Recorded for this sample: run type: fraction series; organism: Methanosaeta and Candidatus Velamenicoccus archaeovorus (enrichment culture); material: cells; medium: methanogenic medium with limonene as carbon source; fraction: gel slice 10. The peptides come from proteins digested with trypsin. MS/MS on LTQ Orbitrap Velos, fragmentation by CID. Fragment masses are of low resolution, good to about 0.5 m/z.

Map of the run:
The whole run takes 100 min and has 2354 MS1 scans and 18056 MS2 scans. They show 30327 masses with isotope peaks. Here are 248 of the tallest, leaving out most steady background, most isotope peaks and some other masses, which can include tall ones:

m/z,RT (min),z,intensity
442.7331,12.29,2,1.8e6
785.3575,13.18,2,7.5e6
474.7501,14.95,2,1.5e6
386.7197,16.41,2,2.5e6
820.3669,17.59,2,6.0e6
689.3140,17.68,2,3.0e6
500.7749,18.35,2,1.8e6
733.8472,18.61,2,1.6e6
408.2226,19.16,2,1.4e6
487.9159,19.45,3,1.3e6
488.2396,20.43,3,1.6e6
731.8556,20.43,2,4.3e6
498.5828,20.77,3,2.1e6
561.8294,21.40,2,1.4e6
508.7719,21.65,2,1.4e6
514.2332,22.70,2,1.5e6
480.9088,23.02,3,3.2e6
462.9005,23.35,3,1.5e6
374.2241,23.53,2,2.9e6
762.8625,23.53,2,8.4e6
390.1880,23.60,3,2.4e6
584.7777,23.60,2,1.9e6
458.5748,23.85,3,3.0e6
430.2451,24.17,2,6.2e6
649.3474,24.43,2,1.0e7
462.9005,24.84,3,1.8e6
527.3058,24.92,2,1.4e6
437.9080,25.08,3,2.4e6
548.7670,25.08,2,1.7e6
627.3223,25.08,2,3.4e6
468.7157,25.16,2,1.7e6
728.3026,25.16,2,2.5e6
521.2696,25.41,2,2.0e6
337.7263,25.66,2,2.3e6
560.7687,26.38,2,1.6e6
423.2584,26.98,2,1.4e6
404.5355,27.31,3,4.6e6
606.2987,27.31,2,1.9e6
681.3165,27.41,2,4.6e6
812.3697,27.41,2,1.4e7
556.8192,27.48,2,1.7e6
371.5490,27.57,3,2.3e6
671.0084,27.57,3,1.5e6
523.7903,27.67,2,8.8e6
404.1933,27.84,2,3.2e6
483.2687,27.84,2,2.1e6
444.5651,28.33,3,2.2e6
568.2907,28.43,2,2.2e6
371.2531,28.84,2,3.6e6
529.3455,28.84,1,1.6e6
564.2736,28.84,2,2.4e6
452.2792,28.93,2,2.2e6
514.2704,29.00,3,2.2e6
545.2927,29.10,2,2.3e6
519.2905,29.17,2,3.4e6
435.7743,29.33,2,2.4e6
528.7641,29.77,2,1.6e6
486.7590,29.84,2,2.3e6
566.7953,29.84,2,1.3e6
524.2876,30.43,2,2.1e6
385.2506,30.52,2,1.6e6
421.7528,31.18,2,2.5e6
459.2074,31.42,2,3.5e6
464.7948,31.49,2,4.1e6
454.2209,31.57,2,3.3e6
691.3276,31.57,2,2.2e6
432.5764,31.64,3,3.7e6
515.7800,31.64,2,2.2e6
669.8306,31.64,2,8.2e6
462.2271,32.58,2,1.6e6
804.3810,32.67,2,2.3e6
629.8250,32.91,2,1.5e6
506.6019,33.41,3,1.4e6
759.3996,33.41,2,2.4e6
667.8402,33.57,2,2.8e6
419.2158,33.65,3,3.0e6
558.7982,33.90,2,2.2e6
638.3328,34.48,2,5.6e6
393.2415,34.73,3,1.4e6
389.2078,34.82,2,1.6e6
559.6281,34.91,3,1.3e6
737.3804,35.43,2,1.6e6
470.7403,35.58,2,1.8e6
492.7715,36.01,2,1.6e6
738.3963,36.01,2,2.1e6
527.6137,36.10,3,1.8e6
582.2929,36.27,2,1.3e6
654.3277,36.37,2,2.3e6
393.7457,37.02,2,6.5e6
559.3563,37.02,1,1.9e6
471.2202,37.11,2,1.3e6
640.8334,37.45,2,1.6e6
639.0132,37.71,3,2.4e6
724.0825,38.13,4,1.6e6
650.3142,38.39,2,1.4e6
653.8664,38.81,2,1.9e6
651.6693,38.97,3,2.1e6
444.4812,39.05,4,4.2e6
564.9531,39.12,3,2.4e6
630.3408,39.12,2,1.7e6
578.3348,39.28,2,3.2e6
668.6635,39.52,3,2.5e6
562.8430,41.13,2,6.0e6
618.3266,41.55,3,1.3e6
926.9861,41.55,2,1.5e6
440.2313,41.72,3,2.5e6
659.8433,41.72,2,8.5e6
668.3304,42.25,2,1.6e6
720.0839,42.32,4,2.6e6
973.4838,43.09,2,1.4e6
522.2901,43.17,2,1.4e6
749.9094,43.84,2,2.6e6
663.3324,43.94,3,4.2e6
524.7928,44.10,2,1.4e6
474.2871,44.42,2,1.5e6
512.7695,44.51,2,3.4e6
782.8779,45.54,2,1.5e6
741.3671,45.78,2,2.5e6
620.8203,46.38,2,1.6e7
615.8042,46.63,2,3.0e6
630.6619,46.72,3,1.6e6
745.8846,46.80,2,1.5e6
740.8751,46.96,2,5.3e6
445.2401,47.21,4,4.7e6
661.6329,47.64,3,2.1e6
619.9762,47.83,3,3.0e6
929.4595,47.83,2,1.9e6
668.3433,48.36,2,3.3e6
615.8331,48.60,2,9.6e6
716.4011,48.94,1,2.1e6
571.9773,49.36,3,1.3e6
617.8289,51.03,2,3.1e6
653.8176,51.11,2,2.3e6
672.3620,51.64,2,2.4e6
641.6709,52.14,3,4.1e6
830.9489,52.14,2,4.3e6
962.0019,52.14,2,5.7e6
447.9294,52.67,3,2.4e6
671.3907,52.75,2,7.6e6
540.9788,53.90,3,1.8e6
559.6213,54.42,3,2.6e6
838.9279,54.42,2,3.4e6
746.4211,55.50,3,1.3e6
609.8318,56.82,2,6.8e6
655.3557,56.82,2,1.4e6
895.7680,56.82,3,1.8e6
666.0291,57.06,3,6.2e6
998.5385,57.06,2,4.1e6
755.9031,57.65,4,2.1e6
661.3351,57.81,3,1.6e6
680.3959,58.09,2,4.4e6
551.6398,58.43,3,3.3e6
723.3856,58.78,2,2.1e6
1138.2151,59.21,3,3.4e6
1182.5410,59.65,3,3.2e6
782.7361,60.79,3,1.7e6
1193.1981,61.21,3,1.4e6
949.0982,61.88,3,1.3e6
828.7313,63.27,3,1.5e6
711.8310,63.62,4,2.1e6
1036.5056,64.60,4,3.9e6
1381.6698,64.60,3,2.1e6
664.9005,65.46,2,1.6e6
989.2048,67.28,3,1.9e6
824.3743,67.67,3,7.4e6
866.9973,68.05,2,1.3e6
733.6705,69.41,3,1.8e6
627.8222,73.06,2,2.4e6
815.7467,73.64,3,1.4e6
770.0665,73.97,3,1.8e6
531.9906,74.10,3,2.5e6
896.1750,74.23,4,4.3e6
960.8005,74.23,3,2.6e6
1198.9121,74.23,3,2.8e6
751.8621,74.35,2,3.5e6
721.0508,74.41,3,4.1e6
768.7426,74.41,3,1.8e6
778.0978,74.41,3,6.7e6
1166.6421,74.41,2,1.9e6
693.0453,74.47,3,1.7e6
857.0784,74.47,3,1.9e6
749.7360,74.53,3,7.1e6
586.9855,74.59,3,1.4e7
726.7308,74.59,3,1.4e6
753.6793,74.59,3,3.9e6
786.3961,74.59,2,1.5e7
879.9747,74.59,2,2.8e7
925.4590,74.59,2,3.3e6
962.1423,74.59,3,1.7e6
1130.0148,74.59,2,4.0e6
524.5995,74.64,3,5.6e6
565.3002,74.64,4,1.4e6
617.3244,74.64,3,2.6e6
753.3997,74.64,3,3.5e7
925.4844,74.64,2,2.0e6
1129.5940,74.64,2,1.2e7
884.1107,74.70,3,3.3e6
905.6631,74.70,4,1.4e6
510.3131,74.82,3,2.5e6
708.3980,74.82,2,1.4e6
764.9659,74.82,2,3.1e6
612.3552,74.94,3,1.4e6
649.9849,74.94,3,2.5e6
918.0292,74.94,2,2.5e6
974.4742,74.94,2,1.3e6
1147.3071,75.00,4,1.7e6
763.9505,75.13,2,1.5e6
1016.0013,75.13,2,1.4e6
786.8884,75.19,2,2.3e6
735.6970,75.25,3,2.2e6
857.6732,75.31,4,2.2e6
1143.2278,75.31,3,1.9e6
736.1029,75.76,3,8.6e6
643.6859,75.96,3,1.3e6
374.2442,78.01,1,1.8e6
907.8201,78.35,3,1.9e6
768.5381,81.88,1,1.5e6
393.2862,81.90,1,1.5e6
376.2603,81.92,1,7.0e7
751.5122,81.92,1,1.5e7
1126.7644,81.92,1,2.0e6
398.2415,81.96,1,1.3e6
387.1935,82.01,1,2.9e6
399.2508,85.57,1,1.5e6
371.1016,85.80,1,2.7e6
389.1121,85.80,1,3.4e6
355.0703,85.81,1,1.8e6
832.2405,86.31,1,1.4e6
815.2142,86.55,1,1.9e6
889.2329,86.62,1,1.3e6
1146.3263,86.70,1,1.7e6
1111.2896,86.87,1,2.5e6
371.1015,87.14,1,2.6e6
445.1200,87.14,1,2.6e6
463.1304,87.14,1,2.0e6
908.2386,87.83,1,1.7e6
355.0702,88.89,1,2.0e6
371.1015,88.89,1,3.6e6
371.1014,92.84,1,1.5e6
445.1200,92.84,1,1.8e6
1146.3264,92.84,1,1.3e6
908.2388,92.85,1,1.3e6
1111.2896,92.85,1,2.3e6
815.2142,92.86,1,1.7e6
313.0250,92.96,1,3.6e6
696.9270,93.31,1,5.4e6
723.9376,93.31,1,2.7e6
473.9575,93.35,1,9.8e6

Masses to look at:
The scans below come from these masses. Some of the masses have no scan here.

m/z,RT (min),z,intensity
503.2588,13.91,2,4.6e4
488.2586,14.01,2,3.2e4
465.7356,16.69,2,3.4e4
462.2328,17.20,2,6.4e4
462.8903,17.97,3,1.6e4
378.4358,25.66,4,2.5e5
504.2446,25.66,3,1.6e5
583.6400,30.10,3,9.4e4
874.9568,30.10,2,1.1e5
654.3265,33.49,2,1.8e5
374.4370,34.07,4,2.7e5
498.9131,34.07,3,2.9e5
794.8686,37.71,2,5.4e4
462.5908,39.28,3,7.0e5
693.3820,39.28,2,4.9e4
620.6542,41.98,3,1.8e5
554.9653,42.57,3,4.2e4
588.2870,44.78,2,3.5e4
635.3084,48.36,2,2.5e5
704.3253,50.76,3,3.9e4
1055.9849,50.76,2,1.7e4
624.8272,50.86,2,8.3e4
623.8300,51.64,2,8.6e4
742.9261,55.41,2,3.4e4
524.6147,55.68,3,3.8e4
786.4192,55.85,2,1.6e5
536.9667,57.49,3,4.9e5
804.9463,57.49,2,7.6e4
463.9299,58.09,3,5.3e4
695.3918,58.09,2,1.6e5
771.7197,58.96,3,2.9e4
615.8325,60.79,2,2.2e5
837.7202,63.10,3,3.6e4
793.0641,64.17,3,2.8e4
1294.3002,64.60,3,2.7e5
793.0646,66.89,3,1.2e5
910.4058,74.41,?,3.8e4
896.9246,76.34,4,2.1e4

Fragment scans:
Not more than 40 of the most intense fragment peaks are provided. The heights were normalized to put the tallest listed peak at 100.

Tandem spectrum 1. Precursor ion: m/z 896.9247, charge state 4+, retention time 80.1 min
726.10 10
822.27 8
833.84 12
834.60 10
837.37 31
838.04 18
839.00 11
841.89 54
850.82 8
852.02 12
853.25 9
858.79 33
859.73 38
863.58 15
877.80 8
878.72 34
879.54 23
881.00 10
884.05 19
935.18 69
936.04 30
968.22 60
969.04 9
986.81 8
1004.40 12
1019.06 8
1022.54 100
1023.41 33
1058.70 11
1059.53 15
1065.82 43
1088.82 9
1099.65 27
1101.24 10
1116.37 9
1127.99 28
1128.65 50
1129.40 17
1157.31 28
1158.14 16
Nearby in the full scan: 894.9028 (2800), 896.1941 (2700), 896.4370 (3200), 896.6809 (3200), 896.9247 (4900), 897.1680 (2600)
Fragment assignments: nothing assigned
Matches: none found

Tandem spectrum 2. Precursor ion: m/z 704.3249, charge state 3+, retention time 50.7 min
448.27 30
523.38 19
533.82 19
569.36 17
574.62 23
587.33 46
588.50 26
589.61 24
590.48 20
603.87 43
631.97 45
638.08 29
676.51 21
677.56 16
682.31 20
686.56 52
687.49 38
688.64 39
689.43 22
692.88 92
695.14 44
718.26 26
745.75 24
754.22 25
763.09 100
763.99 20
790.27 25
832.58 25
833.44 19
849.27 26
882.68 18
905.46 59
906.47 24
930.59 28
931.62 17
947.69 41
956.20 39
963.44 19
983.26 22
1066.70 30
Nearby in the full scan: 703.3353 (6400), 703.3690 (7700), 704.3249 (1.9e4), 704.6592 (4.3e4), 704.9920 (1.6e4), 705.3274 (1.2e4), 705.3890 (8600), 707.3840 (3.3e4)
Fragment assignments:
y4: 448.27
y10^2+: 574.62
b6: 587.33
b11^2+: 603.87
y11^2+: 631.97
y6: 676.51
b7 or b13^2+: 718.26
y13^2+: 763.09
y7: 790.27
b15^2+: 832.58
b8: 849.27
y8: 905.46
y8 M+1: 906.47
b17-18^2+: 930.59
y17^2+: 956.20
b9: 963.44
b18^2+: 983.26
Matches:
* VTADSIMMNNEDNDITLSK (near certain, 99%)

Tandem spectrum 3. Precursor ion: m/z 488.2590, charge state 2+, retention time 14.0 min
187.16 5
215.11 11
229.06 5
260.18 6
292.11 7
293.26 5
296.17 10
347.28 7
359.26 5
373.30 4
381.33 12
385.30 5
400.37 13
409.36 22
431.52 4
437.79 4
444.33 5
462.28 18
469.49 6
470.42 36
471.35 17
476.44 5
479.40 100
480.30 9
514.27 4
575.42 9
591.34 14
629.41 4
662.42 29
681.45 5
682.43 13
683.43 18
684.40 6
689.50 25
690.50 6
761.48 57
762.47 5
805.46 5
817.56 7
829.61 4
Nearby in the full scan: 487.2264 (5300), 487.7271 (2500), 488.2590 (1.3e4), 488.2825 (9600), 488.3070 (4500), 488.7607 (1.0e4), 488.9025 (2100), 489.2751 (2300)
Fragment assignments:
y3: 347.28
a4: 373.30
y7-18^2+: 400.37
y7^2+: 409.36
y8^2+: 437.79
y4: 476.44
precursor-18^2+: 479.40
y5: 575.42
b6: 629.41
y6: 689.50
y6 M+1: 690.50
y7: 817.56
b8: 829.61
Matches:
* TGQNVETVK (near certain, 99%)

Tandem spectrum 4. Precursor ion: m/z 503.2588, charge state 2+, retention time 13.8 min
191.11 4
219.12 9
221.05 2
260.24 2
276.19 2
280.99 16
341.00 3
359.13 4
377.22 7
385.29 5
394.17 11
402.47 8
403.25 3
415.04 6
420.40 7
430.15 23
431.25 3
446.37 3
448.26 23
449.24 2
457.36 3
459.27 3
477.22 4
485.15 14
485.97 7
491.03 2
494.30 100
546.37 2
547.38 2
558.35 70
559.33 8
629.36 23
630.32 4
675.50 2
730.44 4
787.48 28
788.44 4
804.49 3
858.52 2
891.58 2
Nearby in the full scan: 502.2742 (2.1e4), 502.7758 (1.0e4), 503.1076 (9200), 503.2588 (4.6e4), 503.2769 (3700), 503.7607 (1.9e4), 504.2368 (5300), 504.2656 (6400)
Fragment assignments:
a2: 191.11
b2: 219.12
b3: 276.19
b4-18: 359.13
b4: 377.22
y8^2+: 394.17
b5-18 or y9^2+: 430.15
b5: 448.26
b5 M+1: 449.24
precursor-18^2+: 494.30
y5: 558.35
y5 M+1: 559.33
y6: 629.36
y6 M+1: 630.32
y7: 730.44
y8: 787.48
y8 M+1: 788.44
y9: 858.52
Matches:
* FAGTAPASQR (near certain, 99%)

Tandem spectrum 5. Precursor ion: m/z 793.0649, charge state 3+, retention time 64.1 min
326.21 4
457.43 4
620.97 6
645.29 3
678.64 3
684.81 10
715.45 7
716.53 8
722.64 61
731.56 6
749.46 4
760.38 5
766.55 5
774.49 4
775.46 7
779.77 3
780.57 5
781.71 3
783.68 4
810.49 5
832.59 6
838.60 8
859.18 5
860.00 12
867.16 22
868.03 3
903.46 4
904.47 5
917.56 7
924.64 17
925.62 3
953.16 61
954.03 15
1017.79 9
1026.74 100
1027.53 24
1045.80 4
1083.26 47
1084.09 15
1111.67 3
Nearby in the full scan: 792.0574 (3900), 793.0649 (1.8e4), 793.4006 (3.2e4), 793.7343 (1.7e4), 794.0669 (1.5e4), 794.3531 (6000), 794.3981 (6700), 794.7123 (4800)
Fragment assignments:
b3: 326.21
b6: 645.29
y20^3+: 684.81
y21-18^3+: 716.53
y21^3+: 722.64
y14^2+: 766.55
y7: 775.46
y16^2+: 838.60
y17^2+: 867.16
y8-18: 904.47
b10: 917.56
y18^2+: 924.64
y19^2+: 953.16
y20-18^2+ or y20-17^2+: 1017.79
y20^2+: 1026.74
y21^2+: 1083.26
Matches:
* VLIFGN(deam)GGSAADSQHFATELVSR (very likely, 85%)

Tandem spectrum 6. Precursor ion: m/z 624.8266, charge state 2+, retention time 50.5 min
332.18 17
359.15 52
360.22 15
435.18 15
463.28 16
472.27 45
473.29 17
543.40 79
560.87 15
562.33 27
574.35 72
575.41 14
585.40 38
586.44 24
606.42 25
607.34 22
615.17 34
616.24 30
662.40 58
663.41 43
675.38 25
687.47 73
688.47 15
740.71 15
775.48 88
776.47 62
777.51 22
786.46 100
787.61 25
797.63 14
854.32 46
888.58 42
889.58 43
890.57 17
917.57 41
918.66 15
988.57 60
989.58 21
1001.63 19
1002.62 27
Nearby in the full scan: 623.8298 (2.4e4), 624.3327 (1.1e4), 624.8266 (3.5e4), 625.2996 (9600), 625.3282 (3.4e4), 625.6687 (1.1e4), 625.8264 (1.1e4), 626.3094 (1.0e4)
Fragment assignments:
b3: 332.18
a4: 435.18
b4: 463.28
y11^2+: 543.40
b5: 562.33
y6: 574.35
y6 M+1: 575.41
b6: 675.38
y7: 687.47
y7 M+1: 688.47
y8: 786.46
y8 M+1: 787.61
y9: 917.57
y9 M+1: 918.66
y10: 988.57
y10 M+1: 989.58
Matches:
* YPAMVLPGMAAK (near certain, 99%)

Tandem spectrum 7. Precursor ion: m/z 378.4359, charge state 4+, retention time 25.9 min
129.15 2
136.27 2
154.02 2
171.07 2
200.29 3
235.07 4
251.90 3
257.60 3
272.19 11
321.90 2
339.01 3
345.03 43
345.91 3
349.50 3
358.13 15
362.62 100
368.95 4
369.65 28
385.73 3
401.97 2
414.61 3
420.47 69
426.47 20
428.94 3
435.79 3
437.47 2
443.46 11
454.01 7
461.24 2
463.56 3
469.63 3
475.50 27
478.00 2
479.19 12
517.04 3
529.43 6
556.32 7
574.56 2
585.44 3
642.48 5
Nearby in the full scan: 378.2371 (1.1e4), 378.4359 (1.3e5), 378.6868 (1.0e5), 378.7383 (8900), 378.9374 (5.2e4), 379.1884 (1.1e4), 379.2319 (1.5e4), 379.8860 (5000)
Fragment assignments:
b2: 235.07
y2: 272.19
y8^3+: 345.03
b6-18^2+: 362.62
y10^3+ or b7-18^2+: 426.47
y7^2+: 443.46
y11^3+: 475.50
b4: 479.19
y4: 529.43
b9^2+: 556.32
y5: 642.48
Matches:
* SM(ox)EDFDKLEKPR (near certain, 99%)

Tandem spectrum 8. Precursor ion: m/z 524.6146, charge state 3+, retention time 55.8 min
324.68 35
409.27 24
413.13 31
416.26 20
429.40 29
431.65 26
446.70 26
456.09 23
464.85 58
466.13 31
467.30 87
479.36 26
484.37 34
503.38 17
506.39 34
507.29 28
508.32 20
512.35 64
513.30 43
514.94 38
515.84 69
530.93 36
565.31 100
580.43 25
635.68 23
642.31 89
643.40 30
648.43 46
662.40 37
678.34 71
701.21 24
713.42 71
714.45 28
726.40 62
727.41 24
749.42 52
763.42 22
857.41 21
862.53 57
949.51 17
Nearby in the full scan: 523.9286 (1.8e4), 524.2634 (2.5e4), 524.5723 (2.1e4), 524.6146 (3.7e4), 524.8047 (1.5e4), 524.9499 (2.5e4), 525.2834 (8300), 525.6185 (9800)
Fragment assignments:
b4: 413.13
b5: 512.35
y9^2+: 530.93
y10^2+: 580.43
y5: 648.43
y12^2+: 701.21
b13^2+: 713.42
y6: 763.42
Matches:
* GLEIVPEADPYQLK (very likely, 90%)

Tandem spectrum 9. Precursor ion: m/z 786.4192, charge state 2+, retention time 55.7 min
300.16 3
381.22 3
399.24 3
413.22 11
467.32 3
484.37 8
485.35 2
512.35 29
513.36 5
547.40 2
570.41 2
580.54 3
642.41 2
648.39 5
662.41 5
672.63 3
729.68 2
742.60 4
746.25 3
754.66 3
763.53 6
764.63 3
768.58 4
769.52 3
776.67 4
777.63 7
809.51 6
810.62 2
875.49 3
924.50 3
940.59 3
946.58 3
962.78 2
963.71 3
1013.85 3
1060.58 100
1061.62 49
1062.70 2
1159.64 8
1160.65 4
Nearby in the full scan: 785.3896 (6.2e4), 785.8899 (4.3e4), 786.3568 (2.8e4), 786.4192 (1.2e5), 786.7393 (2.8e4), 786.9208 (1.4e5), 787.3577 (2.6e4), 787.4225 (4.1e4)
The same neutral mass as scan 8, at another charge and at about the same time. Shared peaks include that scan's b4, b5, y5 and y6.
Fragment assignments:
b3: 300.16
b4: 413.22
a5: 484.37
b5: 512.35
b5 M+1: 513.36
y5: 648.39
y6: 763.53
y6 M+1: 764.63
precursor-18^2+: 777.63
b8: 809.51
b8 M+1: 810.62
b9: 924.50
y8-17: 946.58
y9: 1060.58
y9 M+1: 1061.62
y10: 1159.64
y10 M+1: 1160.65
Matches:
* GLEIVPEADPYQLK (very likely, 90%)

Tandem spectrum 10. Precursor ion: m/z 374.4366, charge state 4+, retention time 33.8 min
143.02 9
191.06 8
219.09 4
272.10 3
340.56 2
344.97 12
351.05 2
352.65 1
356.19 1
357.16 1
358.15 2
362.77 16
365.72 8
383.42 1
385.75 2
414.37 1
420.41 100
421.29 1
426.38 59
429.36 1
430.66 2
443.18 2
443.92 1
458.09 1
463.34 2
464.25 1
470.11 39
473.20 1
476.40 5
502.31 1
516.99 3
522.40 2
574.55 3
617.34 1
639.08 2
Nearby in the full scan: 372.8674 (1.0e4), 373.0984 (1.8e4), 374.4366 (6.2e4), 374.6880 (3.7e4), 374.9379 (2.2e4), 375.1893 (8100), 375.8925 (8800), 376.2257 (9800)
Compared with scan 7, the neutral mass is about 16.00 Da lighter. Recurring here: that scan's y2, y7^2+ and y8^3+. Shifted by that mass, divided by the ion's charge: scan 7's b2 to 219.09, y11^3+ to 470.11.
Fragment assignments:
a2: 191.06
b2: 219.09
y2: 272.10
y8^3+: 344.97
y6^2+: 385.75
y10-18^3+: 420.41
y10^3+: 426.38
y7^2+: 443.18
y11^3+: 470.11
y8^2+: 516.99
y9^2+: 574.55
y10^2+: 639.08
Matches:
* SMEDFDKLEKPR (near certain, 99%)

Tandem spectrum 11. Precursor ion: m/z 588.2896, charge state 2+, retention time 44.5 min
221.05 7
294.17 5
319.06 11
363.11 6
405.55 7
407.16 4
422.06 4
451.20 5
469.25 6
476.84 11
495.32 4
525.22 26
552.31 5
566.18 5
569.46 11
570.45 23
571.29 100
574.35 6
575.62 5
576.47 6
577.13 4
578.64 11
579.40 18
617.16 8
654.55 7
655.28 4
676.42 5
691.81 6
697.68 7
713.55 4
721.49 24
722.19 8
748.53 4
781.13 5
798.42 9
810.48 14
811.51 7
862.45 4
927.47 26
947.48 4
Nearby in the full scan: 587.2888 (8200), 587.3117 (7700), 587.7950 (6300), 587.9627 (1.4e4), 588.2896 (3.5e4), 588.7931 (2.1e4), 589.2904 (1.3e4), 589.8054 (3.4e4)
Fragment assignments: nothing assigned
Matches: no confident match

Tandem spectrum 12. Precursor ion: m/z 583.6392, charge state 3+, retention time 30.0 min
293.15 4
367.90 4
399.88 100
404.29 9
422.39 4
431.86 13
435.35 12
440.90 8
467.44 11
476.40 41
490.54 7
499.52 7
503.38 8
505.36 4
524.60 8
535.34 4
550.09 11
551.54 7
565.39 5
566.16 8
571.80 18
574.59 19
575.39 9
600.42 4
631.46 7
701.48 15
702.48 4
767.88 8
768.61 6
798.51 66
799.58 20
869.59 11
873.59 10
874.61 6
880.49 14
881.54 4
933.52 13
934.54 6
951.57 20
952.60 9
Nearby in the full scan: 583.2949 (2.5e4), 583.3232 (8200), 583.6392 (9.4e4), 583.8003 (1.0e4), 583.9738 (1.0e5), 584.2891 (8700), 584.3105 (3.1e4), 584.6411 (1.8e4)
Fragment assignments:
y7^2+: 399.88
y3: 404.29
b8-18^2+: 431.86
y8^2+: 435.35
b8^2+: 440.90
b9-18^2+: 467.44
b9^2+: 476.40
y9^2+: 499.52
y4: 505.36
y10^2+: 550.09
y11^2+: 600.42
y6: 701.48
y6 M+1: 702.48
y14^2+: 767.88
y7: 798.51
y7 M+1: 799.58
y8: 869.59
b8: 880.49
b8 M+1: 881.54
b9-18: 933.52
b9: 951.57
b9 M+1: 952.60
Matches:
* ITATYTTQAPPVTEQK (near certain, 99%)

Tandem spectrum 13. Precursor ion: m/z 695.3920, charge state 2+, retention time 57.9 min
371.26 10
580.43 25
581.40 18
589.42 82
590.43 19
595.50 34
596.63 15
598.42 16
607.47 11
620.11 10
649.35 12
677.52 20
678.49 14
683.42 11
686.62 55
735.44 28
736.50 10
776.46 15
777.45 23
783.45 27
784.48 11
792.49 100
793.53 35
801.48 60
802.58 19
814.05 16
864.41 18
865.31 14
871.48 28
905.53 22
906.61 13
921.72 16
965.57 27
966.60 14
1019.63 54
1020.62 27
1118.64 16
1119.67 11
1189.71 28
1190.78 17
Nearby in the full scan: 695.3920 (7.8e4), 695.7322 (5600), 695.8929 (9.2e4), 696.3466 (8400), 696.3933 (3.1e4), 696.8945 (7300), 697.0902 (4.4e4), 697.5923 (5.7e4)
Fragment assignments:
y5: 589.42
y5 M+1: 590.43
b6-18: 595.50
b6-18 M+1: 596.63
precursor-18^2+: 686.62
y7: 777.45
b8-18: 783.45
b8-18 M+1: 784.48
b8: 801.48
b8 M+1: 802.58
y8: 864.41
y9: 965.57
y9 M+1: 966.60
Matches:
* VVLLTSGMPPFTK (very likely, 90%)

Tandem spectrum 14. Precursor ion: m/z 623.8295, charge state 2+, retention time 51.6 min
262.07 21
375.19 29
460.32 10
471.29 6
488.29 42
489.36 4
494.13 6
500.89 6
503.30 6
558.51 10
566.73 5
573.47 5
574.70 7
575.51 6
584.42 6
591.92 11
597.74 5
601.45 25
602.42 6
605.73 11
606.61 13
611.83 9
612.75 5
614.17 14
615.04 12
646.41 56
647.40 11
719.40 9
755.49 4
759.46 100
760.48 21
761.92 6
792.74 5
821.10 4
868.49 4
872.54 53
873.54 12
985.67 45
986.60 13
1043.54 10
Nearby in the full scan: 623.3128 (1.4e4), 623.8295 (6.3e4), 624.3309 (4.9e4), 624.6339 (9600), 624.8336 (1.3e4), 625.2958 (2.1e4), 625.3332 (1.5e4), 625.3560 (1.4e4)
Fragment assignments:
b2: 262.07
b3: 375.19
a4: 460.32
b4-17: 471.29
b4: 488.29
b4 M+1: 489.36
a5: 573.47
b5-17: 584.42
b5: 601.45
b5 M+1: 602.42
y6: 646.41
y6 M+1: 647.40
y7: 759.46
y7 M+1: 760.48
y8: 872.54
y8 M+1: 873.54
y9: 985.67
y9 M+1: 986.60
b9: 1043.54
Matches:
* NM(ox)LILPDMVGK (near certain, 99%)

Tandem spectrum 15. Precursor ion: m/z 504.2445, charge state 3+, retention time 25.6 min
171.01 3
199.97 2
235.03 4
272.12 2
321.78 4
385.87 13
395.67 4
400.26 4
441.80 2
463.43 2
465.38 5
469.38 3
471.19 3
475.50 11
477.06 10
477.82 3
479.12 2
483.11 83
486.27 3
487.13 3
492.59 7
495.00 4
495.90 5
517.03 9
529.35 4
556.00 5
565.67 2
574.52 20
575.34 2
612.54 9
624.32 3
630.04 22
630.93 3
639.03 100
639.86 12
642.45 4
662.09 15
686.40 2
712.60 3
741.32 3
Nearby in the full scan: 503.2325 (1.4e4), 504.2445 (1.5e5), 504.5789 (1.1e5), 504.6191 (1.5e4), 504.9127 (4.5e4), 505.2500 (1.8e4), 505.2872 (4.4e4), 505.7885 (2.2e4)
Same neutral mass as scan 7, in a different charge state and at about the same time. Shared peaks include that scan's b2, b4, y2, y4, y5 and y11^3+.
Fragment assignments:
b2: 235.03
y2: 272.12
y6^2+: 385.87
y3: 400.26
y11^3+: 475.50
b4: 479.12
b8-18^2+ or b8-17^2+: 483.11
y8^2+: 517.03
y4: 529.35
y9^2+: 574.52
y5-18: 624.32
y10-18^2+: 630.04
y10^2+: 639.03
y5: 642.45
y11^2+: 712.60
b6: 741.32
Matches:
* SM(ox)EDFDKLEKPR (near certain, 99%)

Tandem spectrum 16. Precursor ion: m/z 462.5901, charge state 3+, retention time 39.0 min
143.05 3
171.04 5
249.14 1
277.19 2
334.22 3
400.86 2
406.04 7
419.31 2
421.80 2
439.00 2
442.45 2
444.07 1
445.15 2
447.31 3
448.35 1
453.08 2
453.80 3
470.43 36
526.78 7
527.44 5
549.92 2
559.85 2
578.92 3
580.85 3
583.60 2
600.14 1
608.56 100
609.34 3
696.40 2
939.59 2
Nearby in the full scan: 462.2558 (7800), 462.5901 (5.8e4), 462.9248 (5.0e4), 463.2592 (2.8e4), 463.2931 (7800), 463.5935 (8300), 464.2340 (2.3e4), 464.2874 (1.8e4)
Fragment assignments:
a2: 143.05
b2: 171.04
b3: 334.22
y11^3+: 406.04
y8^2+: 421.80
b4: 447.31
b4 M+1: 448.35
y9^2+: 470.43
y10^2+: 526.78
y11^2+: 608.56
y9: 939.59
Matches:
* AVYIPPGVFHGTK (very likely, 90%)

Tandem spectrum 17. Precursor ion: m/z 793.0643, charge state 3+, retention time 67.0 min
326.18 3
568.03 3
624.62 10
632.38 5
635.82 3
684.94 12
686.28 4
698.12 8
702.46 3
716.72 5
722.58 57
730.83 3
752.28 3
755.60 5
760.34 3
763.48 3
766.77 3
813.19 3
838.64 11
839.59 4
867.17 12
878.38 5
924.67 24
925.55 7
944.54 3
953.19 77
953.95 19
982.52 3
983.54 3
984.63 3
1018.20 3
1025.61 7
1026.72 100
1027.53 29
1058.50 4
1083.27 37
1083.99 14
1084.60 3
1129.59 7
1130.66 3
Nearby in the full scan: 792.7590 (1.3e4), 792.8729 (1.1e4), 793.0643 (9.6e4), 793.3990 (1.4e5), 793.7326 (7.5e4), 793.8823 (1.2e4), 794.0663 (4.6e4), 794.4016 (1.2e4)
The same precursor as scan 5, but 3 min later. The peaks in common include that scan's y16^2+, y17^2+, y18^2+, y19^2+, y20^2+, y20^3+, y21^2+ and y21^3+.
Fragment assignments:
b3: 326.18
y20^3+: 684.94
b7: 702.46
y21^3+: 722.58
y13^2+: 730.83
y16^2+: 838.64
y17^2+: 867.17
y18^2+: 924.67
y19^2+: 953.19
y20^2+: 1026.72
b21^2+: 1058.50
y21^2+: 1083.27
Matches:
* VLIFGN(deam)GGSAADSQHFATELVSR (likely, 80%)

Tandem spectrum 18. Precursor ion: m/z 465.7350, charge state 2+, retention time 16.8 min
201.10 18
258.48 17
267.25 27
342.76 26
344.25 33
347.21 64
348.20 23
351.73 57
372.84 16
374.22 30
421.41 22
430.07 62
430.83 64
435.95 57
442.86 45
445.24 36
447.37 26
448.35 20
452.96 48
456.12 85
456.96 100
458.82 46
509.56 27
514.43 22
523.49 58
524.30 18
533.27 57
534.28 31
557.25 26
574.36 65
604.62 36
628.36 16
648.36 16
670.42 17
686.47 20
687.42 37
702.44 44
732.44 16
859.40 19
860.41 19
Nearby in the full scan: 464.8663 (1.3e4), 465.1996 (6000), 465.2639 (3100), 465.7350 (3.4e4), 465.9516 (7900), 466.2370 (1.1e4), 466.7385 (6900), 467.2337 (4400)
Fragment assignments:
a2: 201.10
y6-18^2+: 342.76
y6^2+: 351.73
y3: 374.22
y4: 445.24
precursor-18^2+: 456.96
b5: 557.25
y5: 574.36
b6: 628.36
y6: 702.44
Matches:
* DLQEAAQR (near certain, 99%)

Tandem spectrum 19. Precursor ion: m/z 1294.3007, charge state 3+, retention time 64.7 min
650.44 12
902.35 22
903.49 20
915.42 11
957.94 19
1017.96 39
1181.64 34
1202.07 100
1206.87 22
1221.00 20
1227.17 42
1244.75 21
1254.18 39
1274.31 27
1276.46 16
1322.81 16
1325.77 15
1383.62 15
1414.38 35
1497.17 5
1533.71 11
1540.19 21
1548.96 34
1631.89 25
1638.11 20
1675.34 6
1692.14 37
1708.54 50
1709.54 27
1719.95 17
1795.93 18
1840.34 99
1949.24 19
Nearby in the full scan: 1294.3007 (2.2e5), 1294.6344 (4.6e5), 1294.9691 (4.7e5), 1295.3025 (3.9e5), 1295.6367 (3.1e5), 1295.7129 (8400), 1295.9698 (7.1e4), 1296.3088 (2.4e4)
Fragment assignments: nothing assigned
Matches: no reliable match

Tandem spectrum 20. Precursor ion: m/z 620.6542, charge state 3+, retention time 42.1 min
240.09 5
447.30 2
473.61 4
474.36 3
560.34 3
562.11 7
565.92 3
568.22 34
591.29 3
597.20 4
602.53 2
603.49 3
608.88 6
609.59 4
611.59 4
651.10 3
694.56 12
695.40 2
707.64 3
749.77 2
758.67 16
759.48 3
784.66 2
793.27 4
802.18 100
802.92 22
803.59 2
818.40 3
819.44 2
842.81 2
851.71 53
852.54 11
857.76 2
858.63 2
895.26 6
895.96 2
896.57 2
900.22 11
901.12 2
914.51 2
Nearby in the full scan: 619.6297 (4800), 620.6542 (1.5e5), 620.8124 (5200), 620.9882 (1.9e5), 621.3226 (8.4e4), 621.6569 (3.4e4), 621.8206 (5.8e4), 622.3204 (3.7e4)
Fragment assignments:
b3-18: 240.09
y3: 447.30
y4: 560.34
y9^2+: 565.92
y14^3+: 568.22
b12^2+: 651.10
y11^2+: 694.56
b13^2+: 707.64
y12^2+: 758.67
y13^2+: 802.18
y6: 818.40
y6 M+1: 819.44
y14^2+: 851.71
y15^2+: 895.26
b9: 914.51
Matches:
* ASVSQEQALKEELWNK (near certain, 99%)

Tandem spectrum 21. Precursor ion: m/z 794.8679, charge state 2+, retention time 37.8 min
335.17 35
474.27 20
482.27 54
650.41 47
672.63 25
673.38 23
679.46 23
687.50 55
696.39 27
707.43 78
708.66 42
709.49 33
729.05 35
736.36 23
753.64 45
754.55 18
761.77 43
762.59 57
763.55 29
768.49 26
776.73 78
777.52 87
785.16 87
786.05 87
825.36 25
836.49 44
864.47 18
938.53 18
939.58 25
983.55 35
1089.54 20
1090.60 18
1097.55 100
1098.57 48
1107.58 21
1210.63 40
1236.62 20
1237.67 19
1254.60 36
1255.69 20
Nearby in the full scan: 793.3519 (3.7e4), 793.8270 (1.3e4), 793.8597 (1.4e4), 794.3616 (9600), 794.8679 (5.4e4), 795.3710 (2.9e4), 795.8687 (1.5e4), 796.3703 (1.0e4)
Fragment assignments:
y3: 335.17
b5-18: 474.27
y4: 482.27
y6: 650.41
y12^2+: 687.50
y7: 707.43
b7-17: 736.36
y8: 836.49
b8-18: 864.47
b9: 939.58
y9: 983.55
b11-18: 1089.54
y10: 1097.55
y10 M+1: 1098.57
b11: 1107.58
y11: 1210.63
b12-18: 1236.62
b12-18 M+1: 1237.67
b12: 1254.60
b12 M+1: 1255.69
Matches:
* GGTYLNM(ox)EGPAFSTK (near certain, 99%)

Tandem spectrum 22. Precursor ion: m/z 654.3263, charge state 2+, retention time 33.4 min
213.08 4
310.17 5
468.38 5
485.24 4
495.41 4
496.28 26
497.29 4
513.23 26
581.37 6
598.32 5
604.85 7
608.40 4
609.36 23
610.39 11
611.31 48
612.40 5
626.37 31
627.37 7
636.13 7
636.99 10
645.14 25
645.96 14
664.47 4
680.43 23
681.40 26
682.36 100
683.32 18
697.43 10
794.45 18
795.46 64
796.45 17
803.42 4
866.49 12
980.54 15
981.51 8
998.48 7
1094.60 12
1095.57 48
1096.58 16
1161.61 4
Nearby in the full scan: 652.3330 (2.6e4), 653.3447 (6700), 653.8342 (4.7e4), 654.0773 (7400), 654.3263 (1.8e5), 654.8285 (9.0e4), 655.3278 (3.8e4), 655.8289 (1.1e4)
Fragment assignments:
b2: 213.08
a5: 485.24
b5-18: 495.41
y4 or b5-17: 496.28
b5: 513.23
a6: 598.32
y11^2+: 604.85
b6-18: 608.40
b6-17: 609.36
b6-17 M+1: 610.39
y5: 611.31
y5 M+1: 612.40
b6: 626.37
b6 M+1: 627.37
precursor-18^2+: 645.14
y6-18: 664.47
b7-17: 680.43
y6: 682.36
y6 M+1: 683.32
b7: 697.43
b8-18: 794.45
y7: 795.46
y7 M+1: 796.45
y8: 866.49
y9: 980.54
b10: 998.48
y10: 1095.57
y10 M+1: 1096.58
b11: 1161.61
Matches:
* VLDNAIAN(deam)GEYK (likely, 75%)

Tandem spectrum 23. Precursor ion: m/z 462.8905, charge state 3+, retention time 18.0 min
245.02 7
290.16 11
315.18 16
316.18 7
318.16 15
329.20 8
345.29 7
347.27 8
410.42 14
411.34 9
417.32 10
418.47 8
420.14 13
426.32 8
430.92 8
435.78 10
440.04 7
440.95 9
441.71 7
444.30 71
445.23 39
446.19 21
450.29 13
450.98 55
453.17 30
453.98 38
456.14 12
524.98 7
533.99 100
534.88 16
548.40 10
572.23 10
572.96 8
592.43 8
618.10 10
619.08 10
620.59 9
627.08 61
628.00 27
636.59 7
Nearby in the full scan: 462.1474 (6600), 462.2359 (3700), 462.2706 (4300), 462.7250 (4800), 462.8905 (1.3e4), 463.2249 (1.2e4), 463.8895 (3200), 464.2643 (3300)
Fragment assignments:
b3-18: 315.18
b7^2+: 318.16
b9-18^2+: 417.32
b4 or y7^2+: 420.14
b9^2+: 426.32
y12^3+: 444.30
b6: 548.40
y11-18^2+: 592.43
Matches:
* GKFSGASDTEIM(ox)K (toss-up, 55%)

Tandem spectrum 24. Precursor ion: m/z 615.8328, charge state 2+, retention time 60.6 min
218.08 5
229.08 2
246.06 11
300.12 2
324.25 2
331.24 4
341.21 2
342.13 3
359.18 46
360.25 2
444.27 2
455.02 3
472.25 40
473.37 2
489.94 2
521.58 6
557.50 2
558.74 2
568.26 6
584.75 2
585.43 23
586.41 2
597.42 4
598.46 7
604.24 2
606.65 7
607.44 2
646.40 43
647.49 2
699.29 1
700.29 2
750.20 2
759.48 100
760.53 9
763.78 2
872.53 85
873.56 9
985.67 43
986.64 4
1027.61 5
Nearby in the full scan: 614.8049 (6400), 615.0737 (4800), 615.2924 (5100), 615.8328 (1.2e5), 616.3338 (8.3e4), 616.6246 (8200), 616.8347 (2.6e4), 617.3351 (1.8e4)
Compared with scan 14, this peptide measures about 15.99 Da lighter. Shared peaks include scan 14's y6, y7, y8 and y9. Moved by the same mass: that scan's b2 to 246.06, b3 to 359.18, b4 to 472.25, b5 to 585.43, b9 to 1027.61.
Fragment assignments:
a2: 218.08
b2-17: 229.08
b2: 246.06
a3: 331.24
b3-18: 341.21
b3-17: 342.13
b3: 359.18
b3 M+1: 360.25
a4: 444.27
b4: 472.25
b4 M+1: 473.37
a5: 557.50
b5-17: 568.26
b5: 585.43
b5 M+1: 586.41
y6: 646.40
y6 M+1: 647.49
y7: 759.48
y7 M+1: 760.53
y8: 872.53
y8 M+1: 873.56
y9: 985.67
y9 M+1: 986.64
b9: 1027.61
Matches:
* NMLILPDMVGK (near certain, 99%)

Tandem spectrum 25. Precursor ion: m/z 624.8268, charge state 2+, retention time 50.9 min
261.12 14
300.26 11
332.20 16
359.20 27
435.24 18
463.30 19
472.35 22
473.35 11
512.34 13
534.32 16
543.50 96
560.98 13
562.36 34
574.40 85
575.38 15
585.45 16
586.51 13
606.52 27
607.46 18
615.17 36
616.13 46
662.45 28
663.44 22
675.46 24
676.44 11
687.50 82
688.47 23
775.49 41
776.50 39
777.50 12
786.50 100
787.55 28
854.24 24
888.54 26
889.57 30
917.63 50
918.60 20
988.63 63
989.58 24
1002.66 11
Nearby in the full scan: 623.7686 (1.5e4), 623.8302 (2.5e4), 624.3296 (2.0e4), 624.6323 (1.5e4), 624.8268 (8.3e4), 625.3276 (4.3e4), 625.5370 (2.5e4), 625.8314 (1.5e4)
Same precursor as scan 6 and at about the same time. Shared peaks include that scan's b5, b6, y6, y7, y8, y9, y10 and y11^2+.
Fragment assignments:
b2: 261.12
b3: 332.20
a4: 435.24
b4: 463.30
a5: 534.32
y11^2+: 543.50
b5: 562.36
y6: 574.40
y6 M+1: 575.38
precursor-18^2+: 616.13
b6: 675.46
b6 M+1: 676.44
y7: 687.50
y7 M+1: 688.47
y8: 786.50
y8 M+1: 787.55
y9: 917.63
y9 M+1: 918.60
y10: 988.63
y10 M+1: 989.58
Matches:
* YPAMVLPGMAAK (near certain, 99%)

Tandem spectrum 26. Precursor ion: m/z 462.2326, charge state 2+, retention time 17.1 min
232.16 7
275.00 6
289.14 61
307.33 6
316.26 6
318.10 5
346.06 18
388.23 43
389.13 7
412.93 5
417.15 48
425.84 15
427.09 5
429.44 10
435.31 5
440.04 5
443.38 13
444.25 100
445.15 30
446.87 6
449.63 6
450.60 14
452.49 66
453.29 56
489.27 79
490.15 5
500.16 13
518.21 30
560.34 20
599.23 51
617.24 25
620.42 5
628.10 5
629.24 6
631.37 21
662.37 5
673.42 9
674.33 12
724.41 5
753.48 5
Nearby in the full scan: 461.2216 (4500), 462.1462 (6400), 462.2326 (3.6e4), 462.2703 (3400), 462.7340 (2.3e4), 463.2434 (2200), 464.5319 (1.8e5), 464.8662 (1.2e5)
Fragment assignments:
y2: 232.16
y3: 289.14
y7^2+: 316.26
b3-18: 346.06
y4: 388.23
y4 M+1: 389.13
b4-18: 417.15
b4: 435.31
y5: 489.27
y5 M+1: 490.15
b5-18: 518.21
y6: 560.34
b6-18: 617.24
y7: 631.37
b7-18: 674.33
Matches:
* EYAATVGGR (near certain, 99%)

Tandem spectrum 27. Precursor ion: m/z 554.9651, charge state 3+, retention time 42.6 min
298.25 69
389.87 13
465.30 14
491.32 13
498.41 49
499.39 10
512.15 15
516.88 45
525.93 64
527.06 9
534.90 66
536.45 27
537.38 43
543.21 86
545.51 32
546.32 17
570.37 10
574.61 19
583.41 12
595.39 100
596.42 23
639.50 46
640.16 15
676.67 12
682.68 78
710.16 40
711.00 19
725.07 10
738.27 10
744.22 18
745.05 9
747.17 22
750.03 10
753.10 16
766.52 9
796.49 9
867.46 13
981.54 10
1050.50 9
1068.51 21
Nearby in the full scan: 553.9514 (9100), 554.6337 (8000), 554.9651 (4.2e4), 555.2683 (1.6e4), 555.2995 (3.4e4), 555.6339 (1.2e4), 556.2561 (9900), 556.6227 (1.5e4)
Fragment assignments:
y5^2+: 298.25
y7-18^2+: 389.87
b9^2+: 491.32
y4: 498.41
y4 M+1: 499.39
b10^2+: 534.90
y10^2+: 570.37
b11^2+: 583.41
y5: 595.39
y5 M+1: 596.42
y6: 682.68
b7: 738.27
y13^2+: 753.10
y7 or y14^2+: 796.49
b8: 867.46
b9: 981.54
b10-18: 1050.50
b10: 1068.51
Matches:
* ASDLHLTENSPPILR (near certain, 99%)

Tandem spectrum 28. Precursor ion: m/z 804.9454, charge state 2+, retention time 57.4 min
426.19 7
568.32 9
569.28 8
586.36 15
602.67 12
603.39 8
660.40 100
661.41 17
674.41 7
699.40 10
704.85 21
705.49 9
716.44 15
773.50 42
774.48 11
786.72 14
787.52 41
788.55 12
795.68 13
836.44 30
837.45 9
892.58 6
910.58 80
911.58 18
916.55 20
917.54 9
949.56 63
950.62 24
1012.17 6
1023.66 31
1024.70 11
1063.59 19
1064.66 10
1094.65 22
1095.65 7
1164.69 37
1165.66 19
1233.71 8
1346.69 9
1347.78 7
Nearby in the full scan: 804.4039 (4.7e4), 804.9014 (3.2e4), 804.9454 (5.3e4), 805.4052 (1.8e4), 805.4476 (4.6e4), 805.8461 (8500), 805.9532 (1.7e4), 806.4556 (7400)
Fragment assignments:
b5-18: 568.32
b5: 586.36
y6: 660.40
y6 M+1: 661.41
b12^2+: 674.41
b6: 699.40
y12^2+: 704.85
y7: 773.50
y7 M+1: 774.48
b7: 836.44
b7 M+1: 837.45
y8-18: 892.58
y8: 910.58
y8 M+1: 911.58
b8: 949.56
b8 M+1: 950.62
y9: 1023.66
y9 M+1: 1024.70
y10: 1094.65
y10 M+1: 1095.65
b12: 1347.78
Matches:
* SLWQAIHIPTTVSR (near certain, 99%)

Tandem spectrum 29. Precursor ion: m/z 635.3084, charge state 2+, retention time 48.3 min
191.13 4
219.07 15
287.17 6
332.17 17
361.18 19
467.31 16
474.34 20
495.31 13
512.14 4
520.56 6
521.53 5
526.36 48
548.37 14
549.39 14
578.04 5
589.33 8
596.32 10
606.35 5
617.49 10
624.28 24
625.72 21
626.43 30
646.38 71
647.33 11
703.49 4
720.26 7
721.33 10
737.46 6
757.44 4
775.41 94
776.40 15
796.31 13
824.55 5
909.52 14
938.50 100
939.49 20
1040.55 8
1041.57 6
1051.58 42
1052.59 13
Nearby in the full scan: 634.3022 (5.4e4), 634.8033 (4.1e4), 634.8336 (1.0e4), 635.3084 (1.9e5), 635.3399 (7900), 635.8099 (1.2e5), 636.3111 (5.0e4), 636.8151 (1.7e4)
Fragment assignments:
a2: 191.13
b2: 219.07
y2-17: 287.17
b3: 332.17
y3: 361.18
a4: 467.31
y4: 474.34
b4: 495.31
y9^2+: 526.36
y5: 589.33
a5: 596.32
b5-18: 606.35
b5: 624.28
precursor-18^2+: 626.43
y6: 646.38
y6 M+1: 647.33
y7-18: 757.44
y7: 775.41
y7 M+1: 776.40
b7: 796.31
b8: 909.52
y8: 938.50
y8 M+1: 939.49
y9: 1051.58
y9 M+1: 1052.59
Matches:
* FALYEGDLGER (near certain, 99%)

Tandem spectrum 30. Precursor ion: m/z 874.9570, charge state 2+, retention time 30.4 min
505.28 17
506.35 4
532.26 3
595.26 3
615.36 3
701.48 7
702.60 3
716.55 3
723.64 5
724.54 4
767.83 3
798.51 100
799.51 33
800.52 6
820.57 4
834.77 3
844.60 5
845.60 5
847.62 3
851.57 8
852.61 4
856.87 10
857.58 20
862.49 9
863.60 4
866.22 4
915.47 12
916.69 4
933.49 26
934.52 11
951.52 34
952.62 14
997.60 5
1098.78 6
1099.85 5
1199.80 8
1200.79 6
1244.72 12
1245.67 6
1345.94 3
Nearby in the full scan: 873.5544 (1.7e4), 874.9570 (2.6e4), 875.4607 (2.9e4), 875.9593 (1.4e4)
The same neutral mass as scan 12, at another charge and at about the same time. The peaks in common include scan 12's b9, y4, y6 and y7.
Fragment assignments:
y4: 505.28
y4 M+1: 506.35
b5-18: 532.26
y6: 701.48
y6 M+1: 702.60
y7: 798.51
y7 M+1: 799.51
y8-18: 851.57
y8-18 M+1: 852.61
b8-18: 862.49
b9-18: 933.49
b9: 951.52
b9 M+1: 952.62
y9: 997.60
y10: 1098.78
y10 M+1: 1099.85
y11: 1199.80
y11 M+1: 1200.79
b12: 1244.72
b12 M+1: 1245.67
Matches:
* ITATYTTQAPPVTEQK (near certain, 99%)

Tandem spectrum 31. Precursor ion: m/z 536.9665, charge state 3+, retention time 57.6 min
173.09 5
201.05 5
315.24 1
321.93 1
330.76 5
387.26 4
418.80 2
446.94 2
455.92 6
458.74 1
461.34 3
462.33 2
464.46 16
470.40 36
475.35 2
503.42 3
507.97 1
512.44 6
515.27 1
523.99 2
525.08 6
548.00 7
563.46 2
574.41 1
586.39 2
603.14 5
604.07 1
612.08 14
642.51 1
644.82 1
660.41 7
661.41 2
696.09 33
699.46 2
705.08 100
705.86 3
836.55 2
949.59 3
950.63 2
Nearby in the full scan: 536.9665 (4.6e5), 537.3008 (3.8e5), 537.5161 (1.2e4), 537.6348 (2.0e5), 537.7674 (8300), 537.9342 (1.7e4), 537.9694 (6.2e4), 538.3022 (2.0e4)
Same neutral mass as scan 28, at another charge and at about the same time. Recurring here: scan 28's b5, b6, b7, b8, y6 and y12^2+.
Fragment assignments:
a2: 173.09
b2: 201.05
y6^2+: 330.76
y8-18^2+: 446.94
y8^2+: 455.92
y12-18^3+: 464.46
y12^3+: 470.40
y9-18^2+: 503.42
y9^2+: 512.44
b4: 515.27
y10^2+: 548.00
y5: 563.46
b5: 586.39
y11^2+: 612.08
y6: 660.41
y6 M+1: 661.41
y12-18^2+: 696.09
b6: 699.46
y12^2+: 705.08
b7: 836.55
b8: 949.59
b8 M+1: 950.63
Matches:
* SLWQAIHIPTTVSR (near certain, 99%)

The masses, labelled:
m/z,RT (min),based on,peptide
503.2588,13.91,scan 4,FAGTAPASQR
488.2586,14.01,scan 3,TGQNVETVK
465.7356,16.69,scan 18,DLQEAAQR
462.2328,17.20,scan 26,EYAATVGGR
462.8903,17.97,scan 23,GKFSGASDTEIM(ox)K (uncertain)
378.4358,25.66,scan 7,SM(ox)EDFDKLEKPR
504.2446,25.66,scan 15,SM(ox)EDFDKLEKPR
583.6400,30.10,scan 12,ITATYTTQAPPVTEQK
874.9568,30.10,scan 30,ITATYTTQAPPVTEQK
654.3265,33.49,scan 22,VLDNAIAN(deam)GEYK (uncertain)
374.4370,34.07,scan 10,SMEDFDKLEKPR
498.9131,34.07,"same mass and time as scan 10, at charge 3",SMEDFDKLEKPR
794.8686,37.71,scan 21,GGTYLNM(ox)EGPAFSTK
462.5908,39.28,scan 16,AVYIPPGVFHGTK
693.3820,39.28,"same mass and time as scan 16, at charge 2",AVYIPPGVFHGTK
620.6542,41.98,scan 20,ASVSQEQALKEELWNK
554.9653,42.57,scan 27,ASDLHLTENSPPILR
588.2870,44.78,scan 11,unlabelled
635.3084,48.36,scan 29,FALYEGDLGER
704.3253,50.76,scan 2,VTADSIMMNNEDNDITLSK
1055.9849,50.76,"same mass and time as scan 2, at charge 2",VTADSIMMNNEDNDITLSK
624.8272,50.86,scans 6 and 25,YPAMVLPGMAAK
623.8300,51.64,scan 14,NM(ox)LILPDMVGK
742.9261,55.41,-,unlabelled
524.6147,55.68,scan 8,GLEIVPEADPYQLK
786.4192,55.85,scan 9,GLEIVPEADPYQLK
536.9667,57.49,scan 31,SLWQAIHIPTTVSR
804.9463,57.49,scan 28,SLWQAIHIPTTVSR
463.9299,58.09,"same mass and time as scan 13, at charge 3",VVLLTSGMPPFTK
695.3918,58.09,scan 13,VVLLTSGMPPFTK
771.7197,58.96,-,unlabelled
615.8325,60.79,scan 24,NMLILPDMVGK
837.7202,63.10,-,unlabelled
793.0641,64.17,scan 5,VLIFGN(deam)GGSAADSQHFATELVSR
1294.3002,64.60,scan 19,unlabelled
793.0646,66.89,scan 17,VLIFGN(deam)GGSAADSQHFATELVSR (uncertain)
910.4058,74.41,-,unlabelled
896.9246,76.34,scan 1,unlabelled